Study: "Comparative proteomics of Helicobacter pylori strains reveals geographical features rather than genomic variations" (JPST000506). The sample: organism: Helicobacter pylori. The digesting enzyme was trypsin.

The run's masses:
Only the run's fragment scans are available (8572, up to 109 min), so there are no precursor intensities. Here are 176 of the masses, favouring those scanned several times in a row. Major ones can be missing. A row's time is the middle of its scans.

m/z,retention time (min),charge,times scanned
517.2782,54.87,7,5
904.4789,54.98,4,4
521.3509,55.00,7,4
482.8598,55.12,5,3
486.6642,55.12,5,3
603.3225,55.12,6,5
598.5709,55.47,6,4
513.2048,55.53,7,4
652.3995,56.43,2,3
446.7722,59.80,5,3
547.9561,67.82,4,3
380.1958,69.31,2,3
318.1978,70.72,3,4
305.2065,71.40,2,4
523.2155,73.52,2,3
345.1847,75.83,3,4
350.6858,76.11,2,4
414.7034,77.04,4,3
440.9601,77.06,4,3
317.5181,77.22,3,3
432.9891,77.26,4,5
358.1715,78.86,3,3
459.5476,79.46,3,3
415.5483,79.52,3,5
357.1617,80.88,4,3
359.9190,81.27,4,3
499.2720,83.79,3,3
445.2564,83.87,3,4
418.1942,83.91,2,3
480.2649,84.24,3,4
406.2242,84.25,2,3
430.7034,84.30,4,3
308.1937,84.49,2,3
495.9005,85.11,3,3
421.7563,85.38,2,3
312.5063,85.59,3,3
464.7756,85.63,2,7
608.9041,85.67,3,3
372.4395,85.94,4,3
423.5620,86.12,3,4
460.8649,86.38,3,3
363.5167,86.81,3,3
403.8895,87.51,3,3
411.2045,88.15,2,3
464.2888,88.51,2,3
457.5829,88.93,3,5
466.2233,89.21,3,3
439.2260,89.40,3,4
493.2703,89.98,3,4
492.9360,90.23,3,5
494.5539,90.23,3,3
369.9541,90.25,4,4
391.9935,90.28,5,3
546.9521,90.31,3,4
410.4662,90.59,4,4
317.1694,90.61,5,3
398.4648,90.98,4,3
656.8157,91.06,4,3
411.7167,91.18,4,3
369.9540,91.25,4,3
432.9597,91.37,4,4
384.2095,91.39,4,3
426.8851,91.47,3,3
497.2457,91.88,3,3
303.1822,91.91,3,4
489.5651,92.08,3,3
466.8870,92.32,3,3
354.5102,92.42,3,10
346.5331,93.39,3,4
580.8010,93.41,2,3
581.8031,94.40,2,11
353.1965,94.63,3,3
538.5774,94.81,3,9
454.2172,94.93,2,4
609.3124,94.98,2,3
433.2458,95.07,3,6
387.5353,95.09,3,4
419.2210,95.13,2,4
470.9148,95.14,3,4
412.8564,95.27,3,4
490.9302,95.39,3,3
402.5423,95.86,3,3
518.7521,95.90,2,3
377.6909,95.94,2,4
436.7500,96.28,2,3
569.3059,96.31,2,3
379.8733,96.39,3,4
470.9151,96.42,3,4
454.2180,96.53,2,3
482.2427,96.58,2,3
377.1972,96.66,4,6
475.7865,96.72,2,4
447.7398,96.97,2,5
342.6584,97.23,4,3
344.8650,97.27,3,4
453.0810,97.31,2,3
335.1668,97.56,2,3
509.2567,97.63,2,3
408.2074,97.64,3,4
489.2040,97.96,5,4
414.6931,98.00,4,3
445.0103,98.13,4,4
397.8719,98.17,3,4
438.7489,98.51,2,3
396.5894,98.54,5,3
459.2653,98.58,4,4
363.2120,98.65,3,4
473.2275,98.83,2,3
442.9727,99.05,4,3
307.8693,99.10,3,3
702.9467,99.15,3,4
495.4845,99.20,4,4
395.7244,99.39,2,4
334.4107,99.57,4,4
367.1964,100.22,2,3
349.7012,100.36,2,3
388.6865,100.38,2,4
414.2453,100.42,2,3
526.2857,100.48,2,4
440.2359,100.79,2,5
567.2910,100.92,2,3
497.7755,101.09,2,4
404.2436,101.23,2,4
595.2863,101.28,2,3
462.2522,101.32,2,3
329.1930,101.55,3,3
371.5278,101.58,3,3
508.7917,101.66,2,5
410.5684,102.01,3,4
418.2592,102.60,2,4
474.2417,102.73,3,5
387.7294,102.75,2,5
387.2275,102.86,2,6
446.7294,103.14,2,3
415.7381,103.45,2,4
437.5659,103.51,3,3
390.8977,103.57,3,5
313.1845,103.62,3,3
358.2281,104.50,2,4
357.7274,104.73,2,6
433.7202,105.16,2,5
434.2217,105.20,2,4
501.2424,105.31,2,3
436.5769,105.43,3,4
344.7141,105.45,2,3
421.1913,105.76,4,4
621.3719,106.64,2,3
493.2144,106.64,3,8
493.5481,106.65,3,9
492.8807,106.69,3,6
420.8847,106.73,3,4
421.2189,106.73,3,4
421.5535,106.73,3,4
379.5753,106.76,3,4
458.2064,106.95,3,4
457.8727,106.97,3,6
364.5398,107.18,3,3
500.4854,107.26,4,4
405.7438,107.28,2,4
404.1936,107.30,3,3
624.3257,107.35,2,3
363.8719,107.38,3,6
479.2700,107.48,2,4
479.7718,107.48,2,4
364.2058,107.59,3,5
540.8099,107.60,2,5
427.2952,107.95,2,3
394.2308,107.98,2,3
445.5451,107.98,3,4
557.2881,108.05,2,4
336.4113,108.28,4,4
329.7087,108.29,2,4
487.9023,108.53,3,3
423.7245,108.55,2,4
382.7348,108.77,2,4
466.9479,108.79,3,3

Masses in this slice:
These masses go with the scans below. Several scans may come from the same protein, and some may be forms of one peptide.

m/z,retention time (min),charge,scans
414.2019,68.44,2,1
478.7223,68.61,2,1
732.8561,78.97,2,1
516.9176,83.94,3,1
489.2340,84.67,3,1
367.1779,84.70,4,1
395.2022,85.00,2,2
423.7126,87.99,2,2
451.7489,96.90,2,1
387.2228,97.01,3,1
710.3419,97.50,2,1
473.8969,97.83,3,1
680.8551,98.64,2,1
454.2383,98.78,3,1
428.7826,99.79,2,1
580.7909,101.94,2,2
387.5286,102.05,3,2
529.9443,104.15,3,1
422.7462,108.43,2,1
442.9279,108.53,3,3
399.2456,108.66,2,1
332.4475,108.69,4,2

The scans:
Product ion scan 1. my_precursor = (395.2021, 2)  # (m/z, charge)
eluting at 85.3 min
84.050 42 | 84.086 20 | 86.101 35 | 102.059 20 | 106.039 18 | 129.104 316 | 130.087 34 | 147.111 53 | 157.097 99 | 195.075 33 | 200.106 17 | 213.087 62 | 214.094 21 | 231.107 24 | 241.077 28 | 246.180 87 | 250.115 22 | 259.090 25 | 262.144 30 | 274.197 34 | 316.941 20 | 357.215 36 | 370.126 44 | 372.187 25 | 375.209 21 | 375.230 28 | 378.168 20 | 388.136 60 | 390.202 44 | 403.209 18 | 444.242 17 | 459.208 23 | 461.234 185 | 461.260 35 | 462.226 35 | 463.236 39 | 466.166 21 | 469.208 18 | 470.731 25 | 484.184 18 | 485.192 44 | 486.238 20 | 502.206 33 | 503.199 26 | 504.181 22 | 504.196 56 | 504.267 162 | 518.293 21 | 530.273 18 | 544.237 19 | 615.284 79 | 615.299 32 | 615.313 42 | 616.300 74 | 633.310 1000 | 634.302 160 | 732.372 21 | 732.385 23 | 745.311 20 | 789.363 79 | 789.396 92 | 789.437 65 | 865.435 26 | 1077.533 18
Match: GVEEEVK
Match confidence: 99%
Protein: Heme oxygenase HugZ (hugZ, O25087)
Peak labels: 129.104 -> a2 | 130.087 -> y1-NH3 | 147.111 -> y1 | 157.097 -> b2 | 246.180 -> y2 | 259.090 -> int EE | 357.215 -> y3-H2O | 370.126 -> int EEE-H2O | 375.230 -> y3 | 388.136 -> int EEE | 504.267 -> y4 | 615.299 -> y5-H2O | 633.310 -> y5 | 732.372 -> y6 | 789.396 -> prec

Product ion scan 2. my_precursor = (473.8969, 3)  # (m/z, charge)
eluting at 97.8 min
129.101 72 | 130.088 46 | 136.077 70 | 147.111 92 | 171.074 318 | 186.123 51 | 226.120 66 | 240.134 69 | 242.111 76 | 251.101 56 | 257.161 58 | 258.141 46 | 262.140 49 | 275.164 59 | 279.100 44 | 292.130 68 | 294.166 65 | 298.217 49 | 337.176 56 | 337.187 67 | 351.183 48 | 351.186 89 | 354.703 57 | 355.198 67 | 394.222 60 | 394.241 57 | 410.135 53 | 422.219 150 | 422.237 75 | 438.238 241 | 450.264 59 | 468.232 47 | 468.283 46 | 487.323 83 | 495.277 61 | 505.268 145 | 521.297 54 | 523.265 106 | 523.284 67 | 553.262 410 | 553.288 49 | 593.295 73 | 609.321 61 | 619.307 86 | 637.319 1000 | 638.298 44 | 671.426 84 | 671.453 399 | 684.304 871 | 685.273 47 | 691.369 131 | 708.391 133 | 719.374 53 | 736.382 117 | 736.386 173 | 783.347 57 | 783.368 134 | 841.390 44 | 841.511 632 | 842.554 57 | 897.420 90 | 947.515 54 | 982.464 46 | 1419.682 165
Match: RHGATNVMDYQK
Match confidence: 99%
Protein: a variant or close relative of Glutamate--tRNA ligase 1 (gltX1, P96551)
Peak labels: 129.101 -> y1-H2O | 130.088 -> y1-NH3 | 136.077 -> imm(Y) | 147.111 -> y1 | 257.161 -> y2-H2O | 258.141 -> y2-NH3 | 262.140 -> b5 2+ | 292.130 -> int YQ | 294.166 -> b2 | 351.186 -> b3 | 410.135 -> int MDY | 422.219 -> b4 | 438.238 -> y3 | 495.277 -> a5 | 505.268 -> b5-H2O | 523.265 -> b5 | 553.262 -> y4 | 609.321 -> a6 | 619.307 -> b6-H2O | 637.319 -> b6 | 684.304 -> y5 | 708.391 -> a7 | 736.386 -> b7 | 783.368 -> y6 | 897.420 -> y7 | 982.464 -> b9 | 1419.682 -> prec

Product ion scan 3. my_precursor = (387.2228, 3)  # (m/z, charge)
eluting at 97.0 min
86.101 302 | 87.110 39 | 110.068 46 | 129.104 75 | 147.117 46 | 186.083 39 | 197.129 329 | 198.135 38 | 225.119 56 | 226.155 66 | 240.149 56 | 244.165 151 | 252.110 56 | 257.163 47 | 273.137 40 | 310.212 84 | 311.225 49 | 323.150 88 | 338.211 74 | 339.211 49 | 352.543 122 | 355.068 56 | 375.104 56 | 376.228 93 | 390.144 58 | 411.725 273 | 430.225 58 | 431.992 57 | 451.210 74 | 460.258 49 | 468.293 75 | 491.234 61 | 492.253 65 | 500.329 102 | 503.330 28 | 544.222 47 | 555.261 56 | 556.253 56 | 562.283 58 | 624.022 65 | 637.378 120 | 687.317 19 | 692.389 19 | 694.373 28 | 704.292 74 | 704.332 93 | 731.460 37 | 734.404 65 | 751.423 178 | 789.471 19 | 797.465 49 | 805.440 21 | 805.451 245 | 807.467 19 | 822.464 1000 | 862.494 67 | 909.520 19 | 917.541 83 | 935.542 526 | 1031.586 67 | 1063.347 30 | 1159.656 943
Match: [Gln->pyro-Glu]-QLIANHQKPK
Match confidence: 99%
Protein: a variant or close relative of Potassium channel protein (EGV97_02945, A0A1V3A3V3)
Peak labels: 129.104 -> y1-H2O | 197.129 -> a2 | 225.119 -> b2 | 226.155 -> y2-H2O | 244.165 -> y2 | 252.110 -> int NH | 257.163 -> int QK | 310.212 -> a3 | 338.211 -> b3 | 411.725 -> y7 2+ | 500.329 -> y4 | 637.378 -> y5 | 734.404 -> y6-NH3 | 751.423 -> y6 | 805.440 -> y7-NH3 | 822.464 -> y7 | 935.542 -> y8 | 1031.586 -> y9-NH3 | 1159.656 -> prec

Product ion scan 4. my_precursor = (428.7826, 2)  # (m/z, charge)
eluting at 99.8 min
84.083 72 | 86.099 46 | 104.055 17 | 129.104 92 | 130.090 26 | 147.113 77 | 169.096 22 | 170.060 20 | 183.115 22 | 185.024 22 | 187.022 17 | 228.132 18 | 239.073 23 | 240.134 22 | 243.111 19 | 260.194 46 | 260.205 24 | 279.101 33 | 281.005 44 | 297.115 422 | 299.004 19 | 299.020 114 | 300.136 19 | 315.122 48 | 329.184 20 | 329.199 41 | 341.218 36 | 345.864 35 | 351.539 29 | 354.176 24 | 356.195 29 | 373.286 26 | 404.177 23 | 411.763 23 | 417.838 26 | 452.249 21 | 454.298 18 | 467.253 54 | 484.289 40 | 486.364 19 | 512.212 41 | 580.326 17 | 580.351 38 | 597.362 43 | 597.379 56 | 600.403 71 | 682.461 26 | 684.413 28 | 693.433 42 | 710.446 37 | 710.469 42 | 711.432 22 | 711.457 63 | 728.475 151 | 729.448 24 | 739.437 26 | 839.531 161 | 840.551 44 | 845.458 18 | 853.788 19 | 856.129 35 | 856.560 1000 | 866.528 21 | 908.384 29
Match: KQNILLK
Match confidence: 99%
Protein: Protein translocase subunit SecD (secD, O26074)
Peak labels: 86.099 -> imm(L/I) | 129.104 -> y1-H2O | 147.113 -> y1 | 240.134 -> b2-NH3 | 260.194 -> y2 | 341.218 -> int NIL | 354.176 -> b3-NH3 | 356.195 -> int QNI | 373.286 -> y3 | 467.253 -> b4-NH3 | 484.289 -> b4 | 486.364 -> y4 | 580.351 -> b5-NH3 | 597.379 -> b5 | 600.403 -> y5 | 682.461 -> a6 | 693.433 -> b6-NH3 | 710.446 -> b6 | 711.432 -> y6-NH3 | 728.475 -> y6 | 856.560 -> prec

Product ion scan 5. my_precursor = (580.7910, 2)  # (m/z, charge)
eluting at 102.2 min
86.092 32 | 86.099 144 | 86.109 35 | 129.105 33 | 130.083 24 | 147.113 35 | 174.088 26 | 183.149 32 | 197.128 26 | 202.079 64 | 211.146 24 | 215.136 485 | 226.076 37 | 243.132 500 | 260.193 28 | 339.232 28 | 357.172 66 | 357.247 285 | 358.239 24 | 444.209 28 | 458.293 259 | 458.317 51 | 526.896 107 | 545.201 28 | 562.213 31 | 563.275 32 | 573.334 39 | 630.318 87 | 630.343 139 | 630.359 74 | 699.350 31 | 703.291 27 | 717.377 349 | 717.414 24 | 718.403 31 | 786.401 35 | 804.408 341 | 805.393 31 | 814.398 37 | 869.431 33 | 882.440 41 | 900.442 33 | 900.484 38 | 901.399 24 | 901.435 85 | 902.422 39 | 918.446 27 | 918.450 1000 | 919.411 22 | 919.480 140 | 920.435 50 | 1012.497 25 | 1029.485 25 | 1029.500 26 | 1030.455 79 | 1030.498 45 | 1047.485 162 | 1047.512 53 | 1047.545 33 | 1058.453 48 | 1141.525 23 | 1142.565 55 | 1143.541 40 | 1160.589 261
Match: LENSSGDTPIK
Match confidence: 99%
Protein: Fructose-1,6-bisphosphatase class 1 (fbp, Q9ZJ74)
Peak labels: 86.099 -> imm(L/I) | 147.113 -> y1 | 215.136 -> a2 | 243.132 -> b2 | 260.193 -> y2 | 357.172 -> b3 | 357.247 -> y3 | 444.209 -> b4 | 458.293 -> y4 | 573.334 -> y5 | 630.343 -> y6 | 703.291 -> b7 | 717.377 -> y7 | 786.401 -> y8-H2O | 804.408 -> y8 | 900.442 -> y9-H2O | 901.399 -> b9 | 901.435 -> y9-NH3 | 918.450 -> y9 | 1029.485 -> y10-H2O | 1030.455 -> y10-NH3 | 1047.485 -> y10

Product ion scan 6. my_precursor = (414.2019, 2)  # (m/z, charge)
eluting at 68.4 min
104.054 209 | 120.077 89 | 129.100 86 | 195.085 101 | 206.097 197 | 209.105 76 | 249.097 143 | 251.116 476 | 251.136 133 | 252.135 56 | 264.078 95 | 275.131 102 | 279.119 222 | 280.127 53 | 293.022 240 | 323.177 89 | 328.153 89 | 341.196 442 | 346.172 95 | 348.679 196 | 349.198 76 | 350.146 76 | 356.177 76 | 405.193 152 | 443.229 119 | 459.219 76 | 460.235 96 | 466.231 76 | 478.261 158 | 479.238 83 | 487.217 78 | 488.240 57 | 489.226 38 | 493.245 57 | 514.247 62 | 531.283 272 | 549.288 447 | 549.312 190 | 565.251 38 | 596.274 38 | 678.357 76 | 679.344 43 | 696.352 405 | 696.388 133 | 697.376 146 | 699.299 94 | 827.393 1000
Match: MFAHHGK
Match confidence: 85%
Protein: Urease subunit beta (ureB, P69996)
Peak labels: 104.054 -> imm(M) | 279.119 -> b2 | 341.196 -> y3 | 348.679 -> y6 2+ | 350.146 -> b3 | 405.193 -> prec-H2O 2+ | 459.219 -> a4 | 478.261 -> y4 | 487.217 -> b4 | 549.288 -> y5 | 679.344 -> y6-NH3 | 696.352 -> y6

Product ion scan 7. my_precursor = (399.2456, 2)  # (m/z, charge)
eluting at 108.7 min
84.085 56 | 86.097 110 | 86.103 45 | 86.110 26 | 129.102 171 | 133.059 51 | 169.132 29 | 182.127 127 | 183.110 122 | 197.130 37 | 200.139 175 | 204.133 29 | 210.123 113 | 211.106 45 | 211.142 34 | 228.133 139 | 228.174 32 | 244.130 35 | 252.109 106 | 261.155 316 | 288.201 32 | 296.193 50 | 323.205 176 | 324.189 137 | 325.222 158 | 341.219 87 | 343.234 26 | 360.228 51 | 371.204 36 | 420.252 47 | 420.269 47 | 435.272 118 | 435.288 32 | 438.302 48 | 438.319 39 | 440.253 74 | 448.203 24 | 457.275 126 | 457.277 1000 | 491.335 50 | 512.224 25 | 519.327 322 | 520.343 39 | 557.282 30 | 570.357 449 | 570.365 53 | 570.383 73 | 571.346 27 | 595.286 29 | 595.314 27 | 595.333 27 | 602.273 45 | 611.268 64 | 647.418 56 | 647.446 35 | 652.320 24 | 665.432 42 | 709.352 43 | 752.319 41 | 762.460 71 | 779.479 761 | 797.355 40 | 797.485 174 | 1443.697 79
Match: QVLPVKN
Match confidence: 99%
Protein: Urease subunit beta (ureB, P69996)
Peak labels: 86.097 -> imm(L/I) | 133.059 -> y1 | 169.132 -> int PV-CO | 197.130 -> int PV | 200.139 -> a2 | 210.123 -> b2-H2O | 211.106 -> b2-NH3 | 211.142 -> int LP | 228.133 -> b2 | 244.130 -> y2-NH3 | 261.155 -> y2 | 323.205 -> b3-H2O | 324.189 -> b3-NH3 | 325.222 -> int PVK | 341.219 -> b3 | 360.228 -> y3 | 420.269 -> b4-H2O | 440.253 -> y4-NH3 | 457.277 -> y4 | 519.327 -> b5-H2O | 570.365 -> y5 | 647.418 -> b6-H2O | 665.432 -> b6 | 797.485 -> prec

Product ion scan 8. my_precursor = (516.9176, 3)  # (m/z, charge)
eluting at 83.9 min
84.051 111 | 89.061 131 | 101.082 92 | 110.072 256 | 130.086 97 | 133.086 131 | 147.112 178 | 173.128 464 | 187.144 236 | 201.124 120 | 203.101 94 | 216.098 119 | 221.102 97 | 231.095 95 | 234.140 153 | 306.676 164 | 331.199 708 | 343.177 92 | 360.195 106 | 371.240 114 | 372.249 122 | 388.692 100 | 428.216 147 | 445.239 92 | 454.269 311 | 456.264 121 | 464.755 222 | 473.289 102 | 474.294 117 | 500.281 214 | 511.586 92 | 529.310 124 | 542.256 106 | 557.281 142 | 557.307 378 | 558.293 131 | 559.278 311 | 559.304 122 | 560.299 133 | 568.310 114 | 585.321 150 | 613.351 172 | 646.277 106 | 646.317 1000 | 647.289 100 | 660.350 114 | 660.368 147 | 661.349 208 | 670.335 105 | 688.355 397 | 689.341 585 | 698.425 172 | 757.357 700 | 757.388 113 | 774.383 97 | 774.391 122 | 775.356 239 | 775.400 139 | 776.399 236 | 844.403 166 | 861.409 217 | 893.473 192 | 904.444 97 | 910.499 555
Match: TLREGMSQSNNPSK
Match confidence: 99%
Protein: Urease subunit beta (ureB, P69996)
Peak labels: 130.086 -> y1-NH3 | 147.112 -> y1 | 187.144 -> a2 | 331.199 -> y3 | 371.240 -> b3 | 428.216 -> y4-NH3 | 445.239 -> y4 | 500.281 -> b4 | 529.310 -> a5 | 542.256 -> y5-NH3 | 557.307 -> b5 | 559.278 -> y5 | 646.317 -> y6 | 660.350 -> a6 | 670.335 -> b6-H2O | 688.355 -> b6 | 757.357 -> b7-H2O | 774.383 -> y7 | 861.409 -> y8

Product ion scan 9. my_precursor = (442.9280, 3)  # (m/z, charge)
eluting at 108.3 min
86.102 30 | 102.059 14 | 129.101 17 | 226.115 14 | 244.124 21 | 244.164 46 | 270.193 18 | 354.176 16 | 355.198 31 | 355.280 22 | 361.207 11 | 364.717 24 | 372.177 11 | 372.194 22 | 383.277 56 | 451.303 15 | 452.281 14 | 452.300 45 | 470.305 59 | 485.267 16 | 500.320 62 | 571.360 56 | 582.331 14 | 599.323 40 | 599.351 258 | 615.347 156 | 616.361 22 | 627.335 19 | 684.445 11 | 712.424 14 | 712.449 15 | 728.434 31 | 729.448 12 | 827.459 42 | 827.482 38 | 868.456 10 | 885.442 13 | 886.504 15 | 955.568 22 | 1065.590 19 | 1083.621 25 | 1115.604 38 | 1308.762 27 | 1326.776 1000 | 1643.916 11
Match: RIISEIDKQPK
Match confidence: 99%
Protein: Putative peptidyl-prolyl cis-trans isomerase HP_0175 (HP_0175, P56112) (or a close relative)
Peak labels: 129.101 -> y1-H2O | 244.164 -> y2 | 270.193 -> b2 | 355.198 -> y3-NH3 | 355.280 -> a3 | 364.717 -> y6 2+ | 383.277 -> b3 | 452.300 -> b4-H2O | 470.305 -> b4 | 500.320 -> y4 | 571.360 -> a5 | 582.331 -> b5-NH3 | 599.351 -> b5 | 615.347 -> y5 | 684.445 -> a6 | 712.424 -> b6 | 728.434 -> y6 | 827.459 -> b7 | 955.568 -> b8 | 1065.590 -> b9-H2O | 1083.621 -> b9 | 1326.776 -> prec

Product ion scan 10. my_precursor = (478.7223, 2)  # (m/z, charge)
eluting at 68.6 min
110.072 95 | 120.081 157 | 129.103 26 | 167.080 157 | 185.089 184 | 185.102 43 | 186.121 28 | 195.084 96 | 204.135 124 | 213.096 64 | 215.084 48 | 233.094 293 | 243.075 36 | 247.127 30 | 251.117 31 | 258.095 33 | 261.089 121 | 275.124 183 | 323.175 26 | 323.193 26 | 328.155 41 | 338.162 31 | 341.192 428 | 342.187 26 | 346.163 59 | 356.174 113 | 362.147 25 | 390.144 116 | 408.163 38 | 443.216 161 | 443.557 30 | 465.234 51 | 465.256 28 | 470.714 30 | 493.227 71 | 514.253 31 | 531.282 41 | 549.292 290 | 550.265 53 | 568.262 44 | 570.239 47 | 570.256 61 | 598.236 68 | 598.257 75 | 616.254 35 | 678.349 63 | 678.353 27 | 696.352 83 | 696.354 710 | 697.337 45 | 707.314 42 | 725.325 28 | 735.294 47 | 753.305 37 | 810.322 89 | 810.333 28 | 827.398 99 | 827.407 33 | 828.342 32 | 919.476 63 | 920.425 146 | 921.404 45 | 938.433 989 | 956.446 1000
Compared with scan 6, the neutral mass is about 129.04 Da heavier. Shared peaks include scan 6's y3, y5 and y6. Shifted by that mass: scan 6's b2 to 408.163 (b3 here), b4 to 616.254 (b5 here).
Match: EMFAHHGK
Match confidence: 99%
Protein: Urease subunit beta (ureB, P69996)
Peak labels: 110.072 -> imm(H) | 120.081 -> imm(F) | 129.103 -> y1-H2O | 186.121 -> y2-H2O | 204.135 -> y2 | 233.094 -> a2 | 243.075 -> b2-H2O | 261.089 -> b2 | 341.192 -> y3 | 346.163 -> int AHH | 356.174 -> int FAH | 390.144 -> b3-H2O | 408.163 -> b3 | 493.227 -> int FAHH | 549.292 -> y5 | 598.236 -> b5-H2O | 616.254 -> b5 | 696.354 -> y6 | 735.294 -> b6-H2O | 753.305 -> b6 | 810.333 -> b7 | 827.398 -> y7

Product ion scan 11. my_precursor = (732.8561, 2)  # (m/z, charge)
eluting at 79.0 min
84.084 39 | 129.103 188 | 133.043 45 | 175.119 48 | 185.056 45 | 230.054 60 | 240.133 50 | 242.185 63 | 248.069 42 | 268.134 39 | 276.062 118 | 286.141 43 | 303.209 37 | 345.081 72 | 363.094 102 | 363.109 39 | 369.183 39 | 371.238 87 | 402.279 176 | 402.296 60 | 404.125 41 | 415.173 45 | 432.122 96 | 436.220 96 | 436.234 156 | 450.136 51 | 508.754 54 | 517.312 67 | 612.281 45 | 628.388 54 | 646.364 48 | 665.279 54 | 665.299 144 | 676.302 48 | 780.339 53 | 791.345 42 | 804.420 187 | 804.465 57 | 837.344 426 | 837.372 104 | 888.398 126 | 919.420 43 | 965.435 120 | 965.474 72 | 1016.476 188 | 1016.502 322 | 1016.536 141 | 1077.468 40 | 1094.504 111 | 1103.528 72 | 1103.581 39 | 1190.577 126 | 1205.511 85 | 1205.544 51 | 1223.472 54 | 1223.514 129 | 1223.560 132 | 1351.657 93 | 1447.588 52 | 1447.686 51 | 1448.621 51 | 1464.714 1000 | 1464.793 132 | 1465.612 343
Match: LKEEKGDNDNFR
Match confidence: 99%
Protein: Urease subunit beta (ureB, P69996)
Peak labels: 175.119 -> y1 | 242.185 -> b2 | 436.234 -> y3 | 665.299 -> y5 | 676.302 -> y11 2+ | 780.339 -> y6 | 837.344 -> y7 | 965.435 -> y8 | 1077.468 -> y9-NH3 | 1094.504 -> y9 | 1205.511 -> y10-H2O | 1223.514 -> y10

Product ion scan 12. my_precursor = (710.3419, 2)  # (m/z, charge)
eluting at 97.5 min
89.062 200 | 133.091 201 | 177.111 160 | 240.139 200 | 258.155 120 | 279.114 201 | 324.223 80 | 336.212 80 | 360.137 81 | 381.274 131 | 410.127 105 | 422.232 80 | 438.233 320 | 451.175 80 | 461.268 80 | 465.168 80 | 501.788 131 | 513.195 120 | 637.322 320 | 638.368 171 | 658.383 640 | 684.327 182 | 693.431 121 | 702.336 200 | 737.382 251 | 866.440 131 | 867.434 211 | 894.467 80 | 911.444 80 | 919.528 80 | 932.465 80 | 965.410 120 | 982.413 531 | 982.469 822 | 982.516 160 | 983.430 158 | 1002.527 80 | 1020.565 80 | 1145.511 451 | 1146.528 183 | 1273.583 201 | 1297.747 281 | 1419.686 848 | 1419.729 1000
Same neutral mass as scan 2, in a different charge state and at about the same time. The peaks in common include scan 2's b6, b9 and y3.
Match: RHGATNVMDYQK
Match confidence: 99%
Protein: a variant or close relative of Glutamate--tRNA ligase 1 (gltX1, P96551)
Peak labels: 422.232 -> b4 | 438.233 -> y3 | 637.322 -> b6 | 867.434 -> b8 | 965.410 -> b9-NH3 | 982.469 -> b9 | 1145.511 -> b10 | 1273.583 -> b11 | 1419.686 -> prec

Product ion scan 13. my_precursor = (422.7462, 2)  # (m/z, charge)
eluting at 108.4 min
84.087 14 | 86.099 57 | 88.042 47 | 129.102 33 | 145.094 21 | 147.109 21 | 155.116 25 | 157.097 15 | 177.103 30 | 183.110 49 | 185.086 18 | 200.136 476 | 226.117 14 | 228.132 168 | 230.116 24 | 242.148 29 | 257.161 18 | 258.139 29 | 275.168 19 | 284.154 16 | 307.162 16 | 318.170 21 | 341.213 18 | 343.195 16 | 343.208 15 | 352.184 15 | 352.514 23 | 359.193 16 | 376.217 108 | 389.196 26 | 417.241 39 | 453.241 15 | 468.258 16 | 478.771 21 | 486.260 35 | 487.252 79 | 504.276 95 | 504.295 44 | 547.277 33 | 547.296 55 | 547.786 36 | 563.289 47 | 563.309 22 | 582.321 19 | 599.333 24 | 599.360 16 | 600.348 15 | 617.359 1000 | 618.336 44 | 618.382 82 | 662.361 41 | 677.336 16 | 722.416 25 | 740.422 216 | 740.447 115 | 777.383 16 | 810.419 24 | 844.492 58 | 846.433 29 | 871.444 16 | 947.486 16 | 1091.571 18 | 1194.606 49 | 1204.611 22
Match: NILQTQK
Match confidence: 95%
Protein: Chemotaxis protein (CV728_07105, A0A518YGP1)
Peak labels: 129.102 -> y1-H2O | 147.109 -> y1 | 200.136 -> a2 | 228.132 -> b2 | 242.148 -> int LQ | 257.161 -> y2-H2O | 258.139 -> y2-NH3 | 275.168 -> y2 | 341.213 -> b3 | 343.195 -> int LQT | 359.193 -> y3-NH3 | 376.217 -> y3 | 486.260 -> y4-H2O | 487.252 -> y4-NH3 | 504.276 -> y4 | 599.360 -> y5-H2O | 617.359 -> y5

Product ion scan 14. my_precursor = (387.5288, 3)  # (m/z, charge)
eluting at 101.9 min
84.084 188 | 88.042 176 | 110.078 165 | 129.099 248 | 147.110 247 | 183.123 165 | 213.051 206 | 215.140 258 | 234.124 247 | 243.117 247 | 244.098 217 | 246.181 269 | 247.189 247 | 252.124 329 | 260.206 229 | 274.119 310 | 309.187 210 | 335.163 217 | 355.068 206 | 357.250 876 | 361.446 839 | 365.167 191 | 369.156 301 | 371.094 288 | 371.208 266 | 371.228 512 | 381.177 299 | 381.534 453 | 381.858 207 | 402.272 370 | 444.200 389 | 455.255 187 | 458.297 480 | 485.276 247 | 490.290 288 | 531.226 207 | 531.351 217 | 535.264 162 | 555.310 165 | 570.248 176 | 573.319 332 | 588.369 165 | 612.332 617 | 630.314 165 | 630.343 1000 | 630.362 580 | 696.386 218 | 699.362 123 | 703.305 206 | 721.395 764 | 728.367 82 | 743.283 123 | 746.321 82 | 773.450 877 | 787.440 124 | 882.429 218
The same neutral mass as scan 5, in a different charge state and at about the same time. Recurring here: that scan's b4, y3, y4 and y6.
Match: LENSSGDTPIK
Match confidence: 95%
Protein: Fructose-1,6-bisphosphatase class 1 (fbp, Q9ZJ74)
Peak labels: 215.140 -> a2 | 357.250 -> y3 | 381.534 -> prec-H2O 3+ | 381.858 -> prec-NH3 3+ | 444.200 -> b4 | 458.297 -> y4 | 555.310 -> y5-H2O | 570.248 -> b6-H2O | 573.319 -> y5 | 612.332 -> y6-H2O | 630.343 -> y6 | 699.362 -> y7-H2O

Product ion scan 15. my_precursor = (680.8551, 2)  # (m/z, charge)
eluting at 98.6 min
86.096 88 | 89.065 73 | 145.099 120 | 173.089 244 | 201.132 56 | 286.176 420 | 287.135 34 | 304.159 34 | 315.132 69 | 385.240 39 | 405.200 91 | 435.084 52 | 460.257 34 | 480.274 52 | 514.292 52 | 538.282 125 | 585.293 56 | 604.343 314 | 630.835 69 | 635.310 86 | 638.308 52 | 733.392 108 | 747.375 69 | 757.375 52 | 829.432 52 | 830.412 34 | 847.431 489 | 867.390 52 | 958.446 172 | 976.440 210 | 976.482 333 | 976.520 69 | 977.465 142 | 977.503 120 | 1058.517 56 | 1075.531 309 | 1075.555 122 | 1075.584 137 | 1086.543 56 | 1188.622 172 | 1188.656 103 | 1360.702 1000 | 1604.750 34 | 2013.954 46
Match: TALVENEAKTER
Match confidence: 99%
Protein: a variant or close relative of Putative peptidyl-prolyl cis-trans isomerase HP_0175 (HP_0175, P56112)
Peak labels: 86.096 -> imm(L/I) | 145.099 -> a2 | 173.089 -> b2 | 286.176 -> b3 | 287.135 -> y2-NH3 | 304.159 -> y2 | 315.132 -> int NEA | 385.240 -> b4 | 514.292 -> b5 | 538.282 -> y9 2+ | 585.293 -> b11-NH3 2+ | 604.343 -> y5 | 733.392 -> y6 | 757.375 -> b7 | 829.432 -> y7-H2O | 830.412 -> y7-NH3 | 847.431 -> y7 | 958.446 -> y8-H2O | 976.482 -> y8 | 1058.517 -> y9-NH3 | 1075.531 -> y9 | 1188.622 -> y10 | 1360.702 -> prec

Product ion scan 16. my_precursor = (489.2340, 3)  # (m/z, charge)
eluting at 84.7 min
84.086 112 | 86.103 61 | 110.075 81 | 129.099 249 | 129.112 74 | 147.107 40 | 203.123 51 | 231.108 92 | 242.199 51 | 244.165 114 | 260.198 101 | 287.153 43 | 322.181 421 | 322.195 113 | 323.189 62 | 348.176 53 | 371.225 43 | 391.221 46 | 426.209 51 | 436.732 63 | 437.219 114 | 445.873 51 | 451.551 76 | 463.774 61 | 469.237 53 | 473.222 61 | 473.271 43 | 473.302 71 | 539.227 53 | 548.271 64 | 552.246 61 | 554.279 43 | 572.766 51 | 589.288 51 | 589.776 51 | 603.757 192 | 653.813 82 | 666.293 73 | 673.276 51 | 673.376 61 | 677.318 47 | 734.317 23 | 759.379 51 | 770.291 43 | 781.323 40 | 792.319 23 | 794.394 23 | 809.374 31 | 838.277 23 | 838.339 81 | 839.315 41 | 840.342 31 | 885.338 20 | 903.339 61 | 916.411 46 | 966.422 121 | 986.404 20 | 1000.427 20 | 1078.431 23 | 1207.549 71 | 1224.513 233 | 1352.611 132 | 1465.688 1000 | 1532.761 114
Relative to scan 11, this peptide measures about 0.98 Da heavier. Shifted by that mass: that scan's y3 to 437.219, y5 to 666.293, y6 to 781.323, y7 to 838.339, y8 to 966.422.
Match: LKEEKGDNDN[Deamidated]FR
Match confidence: 99%
Protein: Urease subunit beta (ureB, P69996)
Peak labels: 322.181 -> y2 | 371.225 -> b3 | 437.219 -> y3 | 539.227 -> y9-H2O 2+ | 552.246 -> y4 | 572.766 -> b10 2+ | 603.757 -> y10-H2O 2+ | 666.293 -> y5 | 781.323 -> y6 | 838.339 -> y7 | 966.422 -> y8 | 1078.431 -> y9-NH3 | 1224.513 -> y10 | 1352.611 -> y11

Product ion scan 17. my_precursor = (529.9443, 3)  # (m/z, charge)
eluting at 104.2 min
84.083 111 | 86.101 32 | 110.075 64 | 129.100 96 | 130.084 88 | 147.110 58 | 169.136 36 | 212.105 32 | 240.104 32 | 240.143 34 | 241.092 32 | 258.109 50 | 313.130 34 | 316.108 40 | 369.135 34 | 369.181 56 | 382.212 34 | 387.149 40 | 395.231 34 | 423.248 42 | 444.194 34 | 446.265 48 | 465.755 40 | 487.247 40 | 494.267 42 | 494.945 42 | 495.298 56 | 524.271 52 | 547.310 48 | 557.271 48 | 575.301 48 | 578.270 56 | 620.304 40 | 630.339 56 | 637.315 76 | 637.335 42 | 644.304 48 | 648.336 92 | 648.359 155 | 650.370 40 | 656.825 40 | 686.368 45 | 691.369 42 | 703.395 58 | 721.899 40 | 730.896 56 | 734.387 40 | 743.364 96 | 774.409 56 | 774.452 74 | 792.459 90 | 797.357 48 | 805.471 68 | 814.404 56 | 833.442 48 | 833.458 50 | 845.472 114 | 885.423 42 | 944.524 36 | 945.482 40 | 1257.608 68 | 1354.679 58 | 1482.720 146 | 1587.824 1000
Match: KEQEEVAAKEDALK
Match confidence: 99%
Protein: Type IV secretion system apparatus protein CagM (cagM, A0AB37UXI4)
Peak labels: 130.084 -> y1-NH3 | 147.110 -> y1 | 369.181 -> b3-NH3 | 387.149 -> int EQE | 423.248 -> y8 2+ | 446.265 -> y4 | 487.247 -> y13 3+ | 524.271 -> prec-NH3 3+ | 575.301 -> y5 | 620.304 -> b11-H2O 2+ | 686.368 -> y6-NH3 | 703.395 -> y6 | 743.364 -> b6 | 797.357 -> b7-NH3 | 814.404 -> b7 | 845.472 -> y8 | 885.423 -> b8 | 944.524 -> y9 | 1257.608 -> b11 | 1587.824 -> prec

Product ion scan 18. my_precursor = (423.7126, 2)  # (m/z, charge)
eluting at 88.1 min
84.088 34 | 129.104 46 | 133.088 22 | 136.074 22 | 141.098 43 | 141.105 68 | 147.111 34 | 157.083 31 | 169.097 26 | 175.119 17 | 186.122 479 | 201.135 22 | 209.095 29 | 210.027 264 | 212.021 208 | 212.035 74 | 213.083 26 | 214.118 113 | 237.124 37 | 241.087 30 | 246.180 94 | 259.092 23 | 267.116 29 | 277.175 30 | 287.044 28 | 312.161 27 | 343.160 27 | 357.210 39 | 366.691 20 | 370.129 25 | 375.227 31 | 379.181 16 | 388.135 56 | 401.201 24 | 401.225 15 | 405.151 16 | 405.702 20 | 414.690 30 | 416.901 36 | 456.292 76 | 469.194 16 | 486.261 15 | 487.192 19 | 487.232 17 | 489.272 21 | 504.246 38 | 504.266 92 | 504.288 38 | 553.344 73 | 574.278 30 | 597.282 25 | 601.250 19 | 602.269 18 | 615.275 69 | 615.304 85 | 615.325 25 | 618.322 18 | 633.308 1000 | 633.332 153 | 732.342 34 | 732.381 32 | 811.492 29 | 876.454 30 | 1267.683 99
Relative to scan 1, this peptide measures about 57.02 Da heavier. The peaks in common include scan 1's y1, y2, y3, y4, y5 and y6. Shifted by that mass: scan 1's b2 to 214.118.
Match: [Carbamidomethyl]-GVEEEVK
Match confidence: 85%
Protein: Heme oxygenase HugZ (hugZ, O25087)
Peak labels: 129.104 -> y1-H2O | 147.111 -> y1 | 186.122 -> a2 | 214.118 -> b2 | 246.180 -> y2 | 259.092 -> int EE | 343.160 -> b3 | 357.210 -> y3-H2O | 366.691 -> y6 2+ | 375.227 -> y3 | 388.135 -> int EEE | 486.261 -> y4-H2O | 487.232 -> y4-NH3 | 504.266 -> y4 | 601.250 -> b5 | 615.304 -> y5-H2O | 633.308 -> y5 | 732.381 -> y6

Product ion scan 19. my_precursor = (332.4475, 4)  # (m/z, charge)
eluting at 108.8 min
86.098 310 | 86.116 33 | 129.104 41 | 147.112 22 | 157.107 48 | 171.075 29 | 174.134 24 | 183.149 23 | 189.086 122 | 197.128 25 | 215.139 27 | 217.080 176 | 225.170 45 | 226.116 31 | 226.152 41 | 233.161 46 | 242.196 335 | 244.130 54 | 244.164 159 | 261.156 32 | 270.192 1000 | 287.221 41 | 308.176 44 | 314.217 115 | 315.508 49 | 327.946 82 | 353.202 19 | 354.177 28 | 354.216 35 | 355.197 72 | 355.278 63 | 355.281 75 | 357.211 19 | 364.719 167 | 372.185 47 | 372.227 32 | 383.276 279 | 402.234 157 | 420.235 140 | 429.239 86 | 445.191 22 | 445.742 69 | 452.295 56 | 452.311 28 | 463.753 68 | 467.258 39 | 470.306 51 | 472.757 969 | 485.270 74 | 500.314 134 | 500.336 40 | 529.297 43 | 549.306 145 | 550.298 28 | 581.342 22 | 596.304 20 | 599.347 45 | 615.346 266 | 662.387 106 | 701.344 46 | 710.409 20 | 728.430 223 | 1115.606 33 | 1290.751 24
Same neutral mass as scan 9, at another charge. Recurring here: scan 9's b3, b4, b5, y2, y4, y5, y6 and y6 2+.
Match: RIISEIDKQPK
Match confidence: 99%
Protein: Putative peptidyl-prolyl cis-trans isomerase HP_0175 (HP_0175, P56112) (or a close relative)
Peak labels: 86.098 -> imm(L/I) | 129.104 -> y1-H2O | 147.112 -> y1 | 189.086 -> int SE-CO | 217.080 -> int SE | 226.116 -> int QP | 226.152 -> y2-H2O | 242.196 -> a2 | 244.130 -> int DK | 244.164 -> y2 | 270.192 -> b2 | 308.176 -> y5 2+ | 315.508 -> y8 3+ | 327.946 -> prec-H2O 4+ | 353.202 -> y9 3+ | 354.216 -> y3-H2O | 355.197 -> y3-NH3 | 355.281 -> a3 | 357.211 -> int IDK | 364.719 -> y6 2+ | 372.185 -> int DKQ | 372.227 -> y3 | 383.276 -> b3 | 420.235 -> y7-H2O 2+ | 429.239 -> y7 2+ | 445.191 -> int SEID | 452.295 -> b4-H2O | 463.753 -> y8-H2O 2+ | 470.306 -> b4 | 472.757 -> y8 2+ | 485.270 -> int IDKQ | 500.314 -> y4 | 529.297 -> y9 2+ | 581.342 -> b5-H2O | 599.347 -> b5 | 615.346 -> y5 | 710.409 -> y6-H2O | 728.430 -> y6

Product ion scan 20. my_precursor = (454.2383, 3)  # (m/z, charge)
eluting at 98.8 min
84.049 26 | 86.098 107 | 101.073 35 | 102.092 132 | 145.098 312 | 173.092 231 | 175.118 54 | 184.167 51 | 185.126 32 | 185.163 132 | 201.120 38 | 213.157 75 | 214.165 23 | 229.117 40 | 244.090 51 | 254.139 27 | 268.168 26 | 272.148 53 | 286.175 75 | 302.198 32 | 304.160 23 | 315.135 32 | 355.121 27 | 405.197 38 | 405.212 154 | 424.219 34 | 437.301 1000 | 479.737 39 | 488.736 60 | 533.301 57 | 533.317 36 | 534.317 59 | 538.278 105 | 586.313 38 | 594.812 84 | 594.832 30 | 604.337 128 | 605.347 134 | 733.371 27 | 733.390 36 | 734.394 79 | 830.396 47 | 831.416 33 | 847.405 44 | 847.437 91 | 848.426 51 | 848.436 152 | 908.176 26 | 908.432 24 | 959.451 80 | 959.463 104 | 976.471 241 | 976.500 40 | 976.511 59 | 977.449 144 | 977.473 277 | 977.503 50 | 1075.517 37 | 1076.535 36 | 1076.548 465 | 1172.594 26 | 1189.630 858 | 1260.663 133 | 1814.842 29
Same neutral mass as scan 15, in a different charge state and at about the same time. The peaks in common include scan 15's b3, y2, y5, y6, y7, y8, y9 and y9 2+.
Match: TALVENEAKTER
Match confidence: 99%
Protein: a variant or close relative of Putative peptidyl-prolyl cis-trans isomerase HP_0175 (HP_0175, P56112)
Peak labels: 86.098 -> imm(L/I) | 145.098 -> a2 | 173.092 -> b2 | 175.118 -> y1 | 268.168 -> b3-H2O | 286.175 -> b3 | 304.160 -> y2 | 405.212 -> y3 | 424.219 -> y7 2+ | 479.737 -> y8-H2O 2+ | 488.736 -> y8 2+ | 533.301 -> y4 | 538.278 -> y9 2+ | 594.812 -> y10 2+ | 604.337 -> y5 | 733.390 -> y6 | 830.396 -> y7-NH3 | 847.437 -> y7 | 959.451 -> y8-NH3 | 976.471 -> y8 | 1075.517 -> y9

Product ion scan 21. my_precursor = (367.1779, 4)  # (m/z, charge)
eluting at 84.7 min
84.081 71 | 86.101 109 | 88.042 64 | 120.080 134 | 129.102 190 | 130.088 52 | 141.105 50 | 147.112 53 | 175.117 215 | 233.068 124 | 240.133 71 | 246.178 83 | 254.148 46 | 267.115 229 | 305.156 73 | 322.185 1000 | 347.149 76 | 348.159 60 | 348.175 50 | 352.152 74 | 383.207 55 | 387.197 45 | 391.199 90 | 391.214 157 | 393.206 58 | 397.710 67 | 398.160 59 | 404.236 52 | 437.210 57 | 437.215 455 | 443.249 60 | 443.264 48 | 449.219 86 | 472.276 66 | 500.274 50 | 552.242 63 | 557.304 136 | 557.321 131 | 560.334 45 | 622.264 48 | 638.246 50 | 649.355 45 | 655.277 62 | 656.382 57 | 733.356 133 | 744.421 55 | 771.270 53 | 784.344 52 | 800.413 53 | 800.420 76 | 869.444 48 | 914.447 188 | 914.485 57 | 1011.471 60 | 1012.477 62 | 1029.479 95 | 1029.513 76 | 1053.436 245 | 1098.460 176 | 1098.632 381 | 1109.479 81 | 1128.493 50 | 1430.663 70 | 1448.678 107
Same neutral mass as scan 16, in a different charge state and at about the same time. Recurring here: scan 16's y2, y3 and y4.
Match: LKEEKGDNDN[Deamidated]FR
Match confidence: 99%
Protein: Urease subunit beta (ureB, P69996)
Peak labels: 84.081 -> imm(K-NH3) | 120.080 -> imm(F) | 175.117 -> y1 | 305.156 -> y2-NH3 | 322.185 -> y2 | 437.215 -> y3 | 449.219 -> b8-NH3 2+ | 472.276 -> a4 | 500.274 -> b4 | 552.242 -> y4 | 800.413 -> b7 | 914.447 -> b8 | 1011.471 -> b9-H2O | 1012.477 -> b9-NH3 | 1029.479 -> b9

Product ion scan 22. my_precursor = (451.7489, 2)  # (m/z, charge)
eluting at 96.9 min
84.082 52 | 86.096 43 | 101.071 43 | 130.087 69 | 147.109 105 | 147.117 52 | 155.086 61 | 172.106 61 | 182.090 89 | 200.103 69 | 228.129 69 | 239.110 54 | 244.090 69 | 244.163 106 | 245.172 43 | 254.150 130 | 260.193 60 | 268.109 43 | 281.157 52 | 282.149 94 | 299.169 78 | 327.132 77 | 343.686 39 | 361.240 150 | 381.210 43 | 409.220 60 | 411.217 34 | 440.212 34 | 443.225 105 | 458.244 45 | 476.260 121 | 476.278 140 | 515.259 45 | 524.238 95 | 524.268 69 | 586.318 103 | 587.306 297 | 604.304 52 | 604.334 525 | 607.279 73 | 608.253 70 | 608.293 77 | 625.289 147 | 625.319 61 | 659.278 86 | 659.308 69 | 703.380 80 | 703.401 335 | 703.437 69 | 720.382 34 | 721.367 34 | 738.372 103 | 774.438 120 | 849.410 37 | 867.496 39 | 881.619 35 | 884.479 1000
Match: QAVQDTIK
Match confidence: 99%
Protein: Chemotaxis protein (CV728_07105, A0A518YGP1)
Peak labels: 84.082 -> imm(K-NH3) | 86.096 -> imm(L/I) | 101.071 -> a1 | 130.087 -> y1-NH3 | 172.106 -> a2 | 182.090 -> b2-H2O | 200.103 -> b2 | 260.193 -> y2 | 281.157 -> b3-H2O | 282.149 -> b3-NH3 | 299.169 -> b3 | 343.686 -> y6-NH3 2+ | 361.240 -> y3 | 409.220 -> b4-H2O | 476.278 -> y4 | 524.238 -> b5-H2O | 586.318 -> y5-H2O | 587.306 -> y5-NH3 | 604.334 -> y5 | 625.289 -> b6-H2O | 703.401 -> y6 | 738.372 -> b7-H2O | 774.438 -> y7

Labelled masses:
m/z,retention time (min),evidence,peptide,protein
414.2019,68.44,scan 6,MFAHHGK,ureB
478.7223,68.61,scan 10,EMFAHHGK,ureB
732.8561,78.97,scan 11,LKEEKGDNDNFR,ureB
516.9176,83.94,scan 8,TLREGMSQSNNPSK,ureB
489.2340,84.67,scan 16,LKEEKGDNDN[Deamidated]FR,ureB
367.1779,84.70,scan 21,LKEEKGDNDN[Deamidated]FR,ureB
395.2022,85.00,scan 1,GVEEEVK,hugZ
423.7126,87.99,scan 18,[Carbamidomethyl]-GVEEEVK,hugZ
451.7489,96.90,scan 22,QAVQDTIK,Chemotaxis protein (A0A518YGP1)
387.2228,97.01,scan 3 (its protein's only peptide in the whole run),[Gln->pyro-Glu]-QLIANHQKPK,a variant or close relative of Potassium channel protein (A0A1V3A3V3) (rests on one peptide)
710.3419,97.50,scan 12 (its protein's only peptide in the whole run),RHGATNVMDYQK,a variant or close relative of gltX1 (rests on one peptide)
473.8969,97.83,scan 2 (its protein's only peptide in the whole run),RHGATNVMDYQK,a variant or close relative of gltX1 (rests on one peptide)
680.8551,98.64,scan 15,TALVENEAKTER,a variant or close relative of HP_0175
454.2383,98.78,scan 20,TALVENEAKTER,a variant or close relative of HP_0175
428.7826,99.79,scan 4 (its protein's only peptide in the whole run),KQNILLK,secD (rests on one peptide)
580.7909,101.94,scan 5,LENSSGDTPIK,fbp
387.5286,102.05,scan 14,LENSSGDTPIK,fbp
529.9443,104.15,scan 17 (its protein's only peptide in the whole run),KEQEEVAAKEDALK,cagM (rests on one peptide)
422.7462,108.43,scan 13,NILQTQK,Chemotaxis protein (A0A518YGP1)
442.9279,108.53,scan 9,RIISEIDKQPK,HP_0175 (or a close relative)
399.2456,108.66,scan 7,QVLPVKN,ureB
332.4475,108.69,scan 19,RIISEIDKQPK,HP_0175 (or a close relative)

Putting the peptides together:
- Scans 6, 7, 8, 10, 11, 16 and 21: 5 peptides of Urease subunit beta (ureB, P69996). These scans cover residues 50-63, 390-401, 477-484 and 512-518 of its 569 residues.
- Scans 9, 15, 19 and 20: 2 peptides of Putative peptidyl-prolyl cis-trans isomerase HP_0175 (HP_0175, P56112) or of its close relatives.
- Scans 13 and 22: 2 peptides of Chemotaxis protein (CV728_07105, A0A518YGP1). These scans cover residues 375-381 and 388-395 of its 675 residues.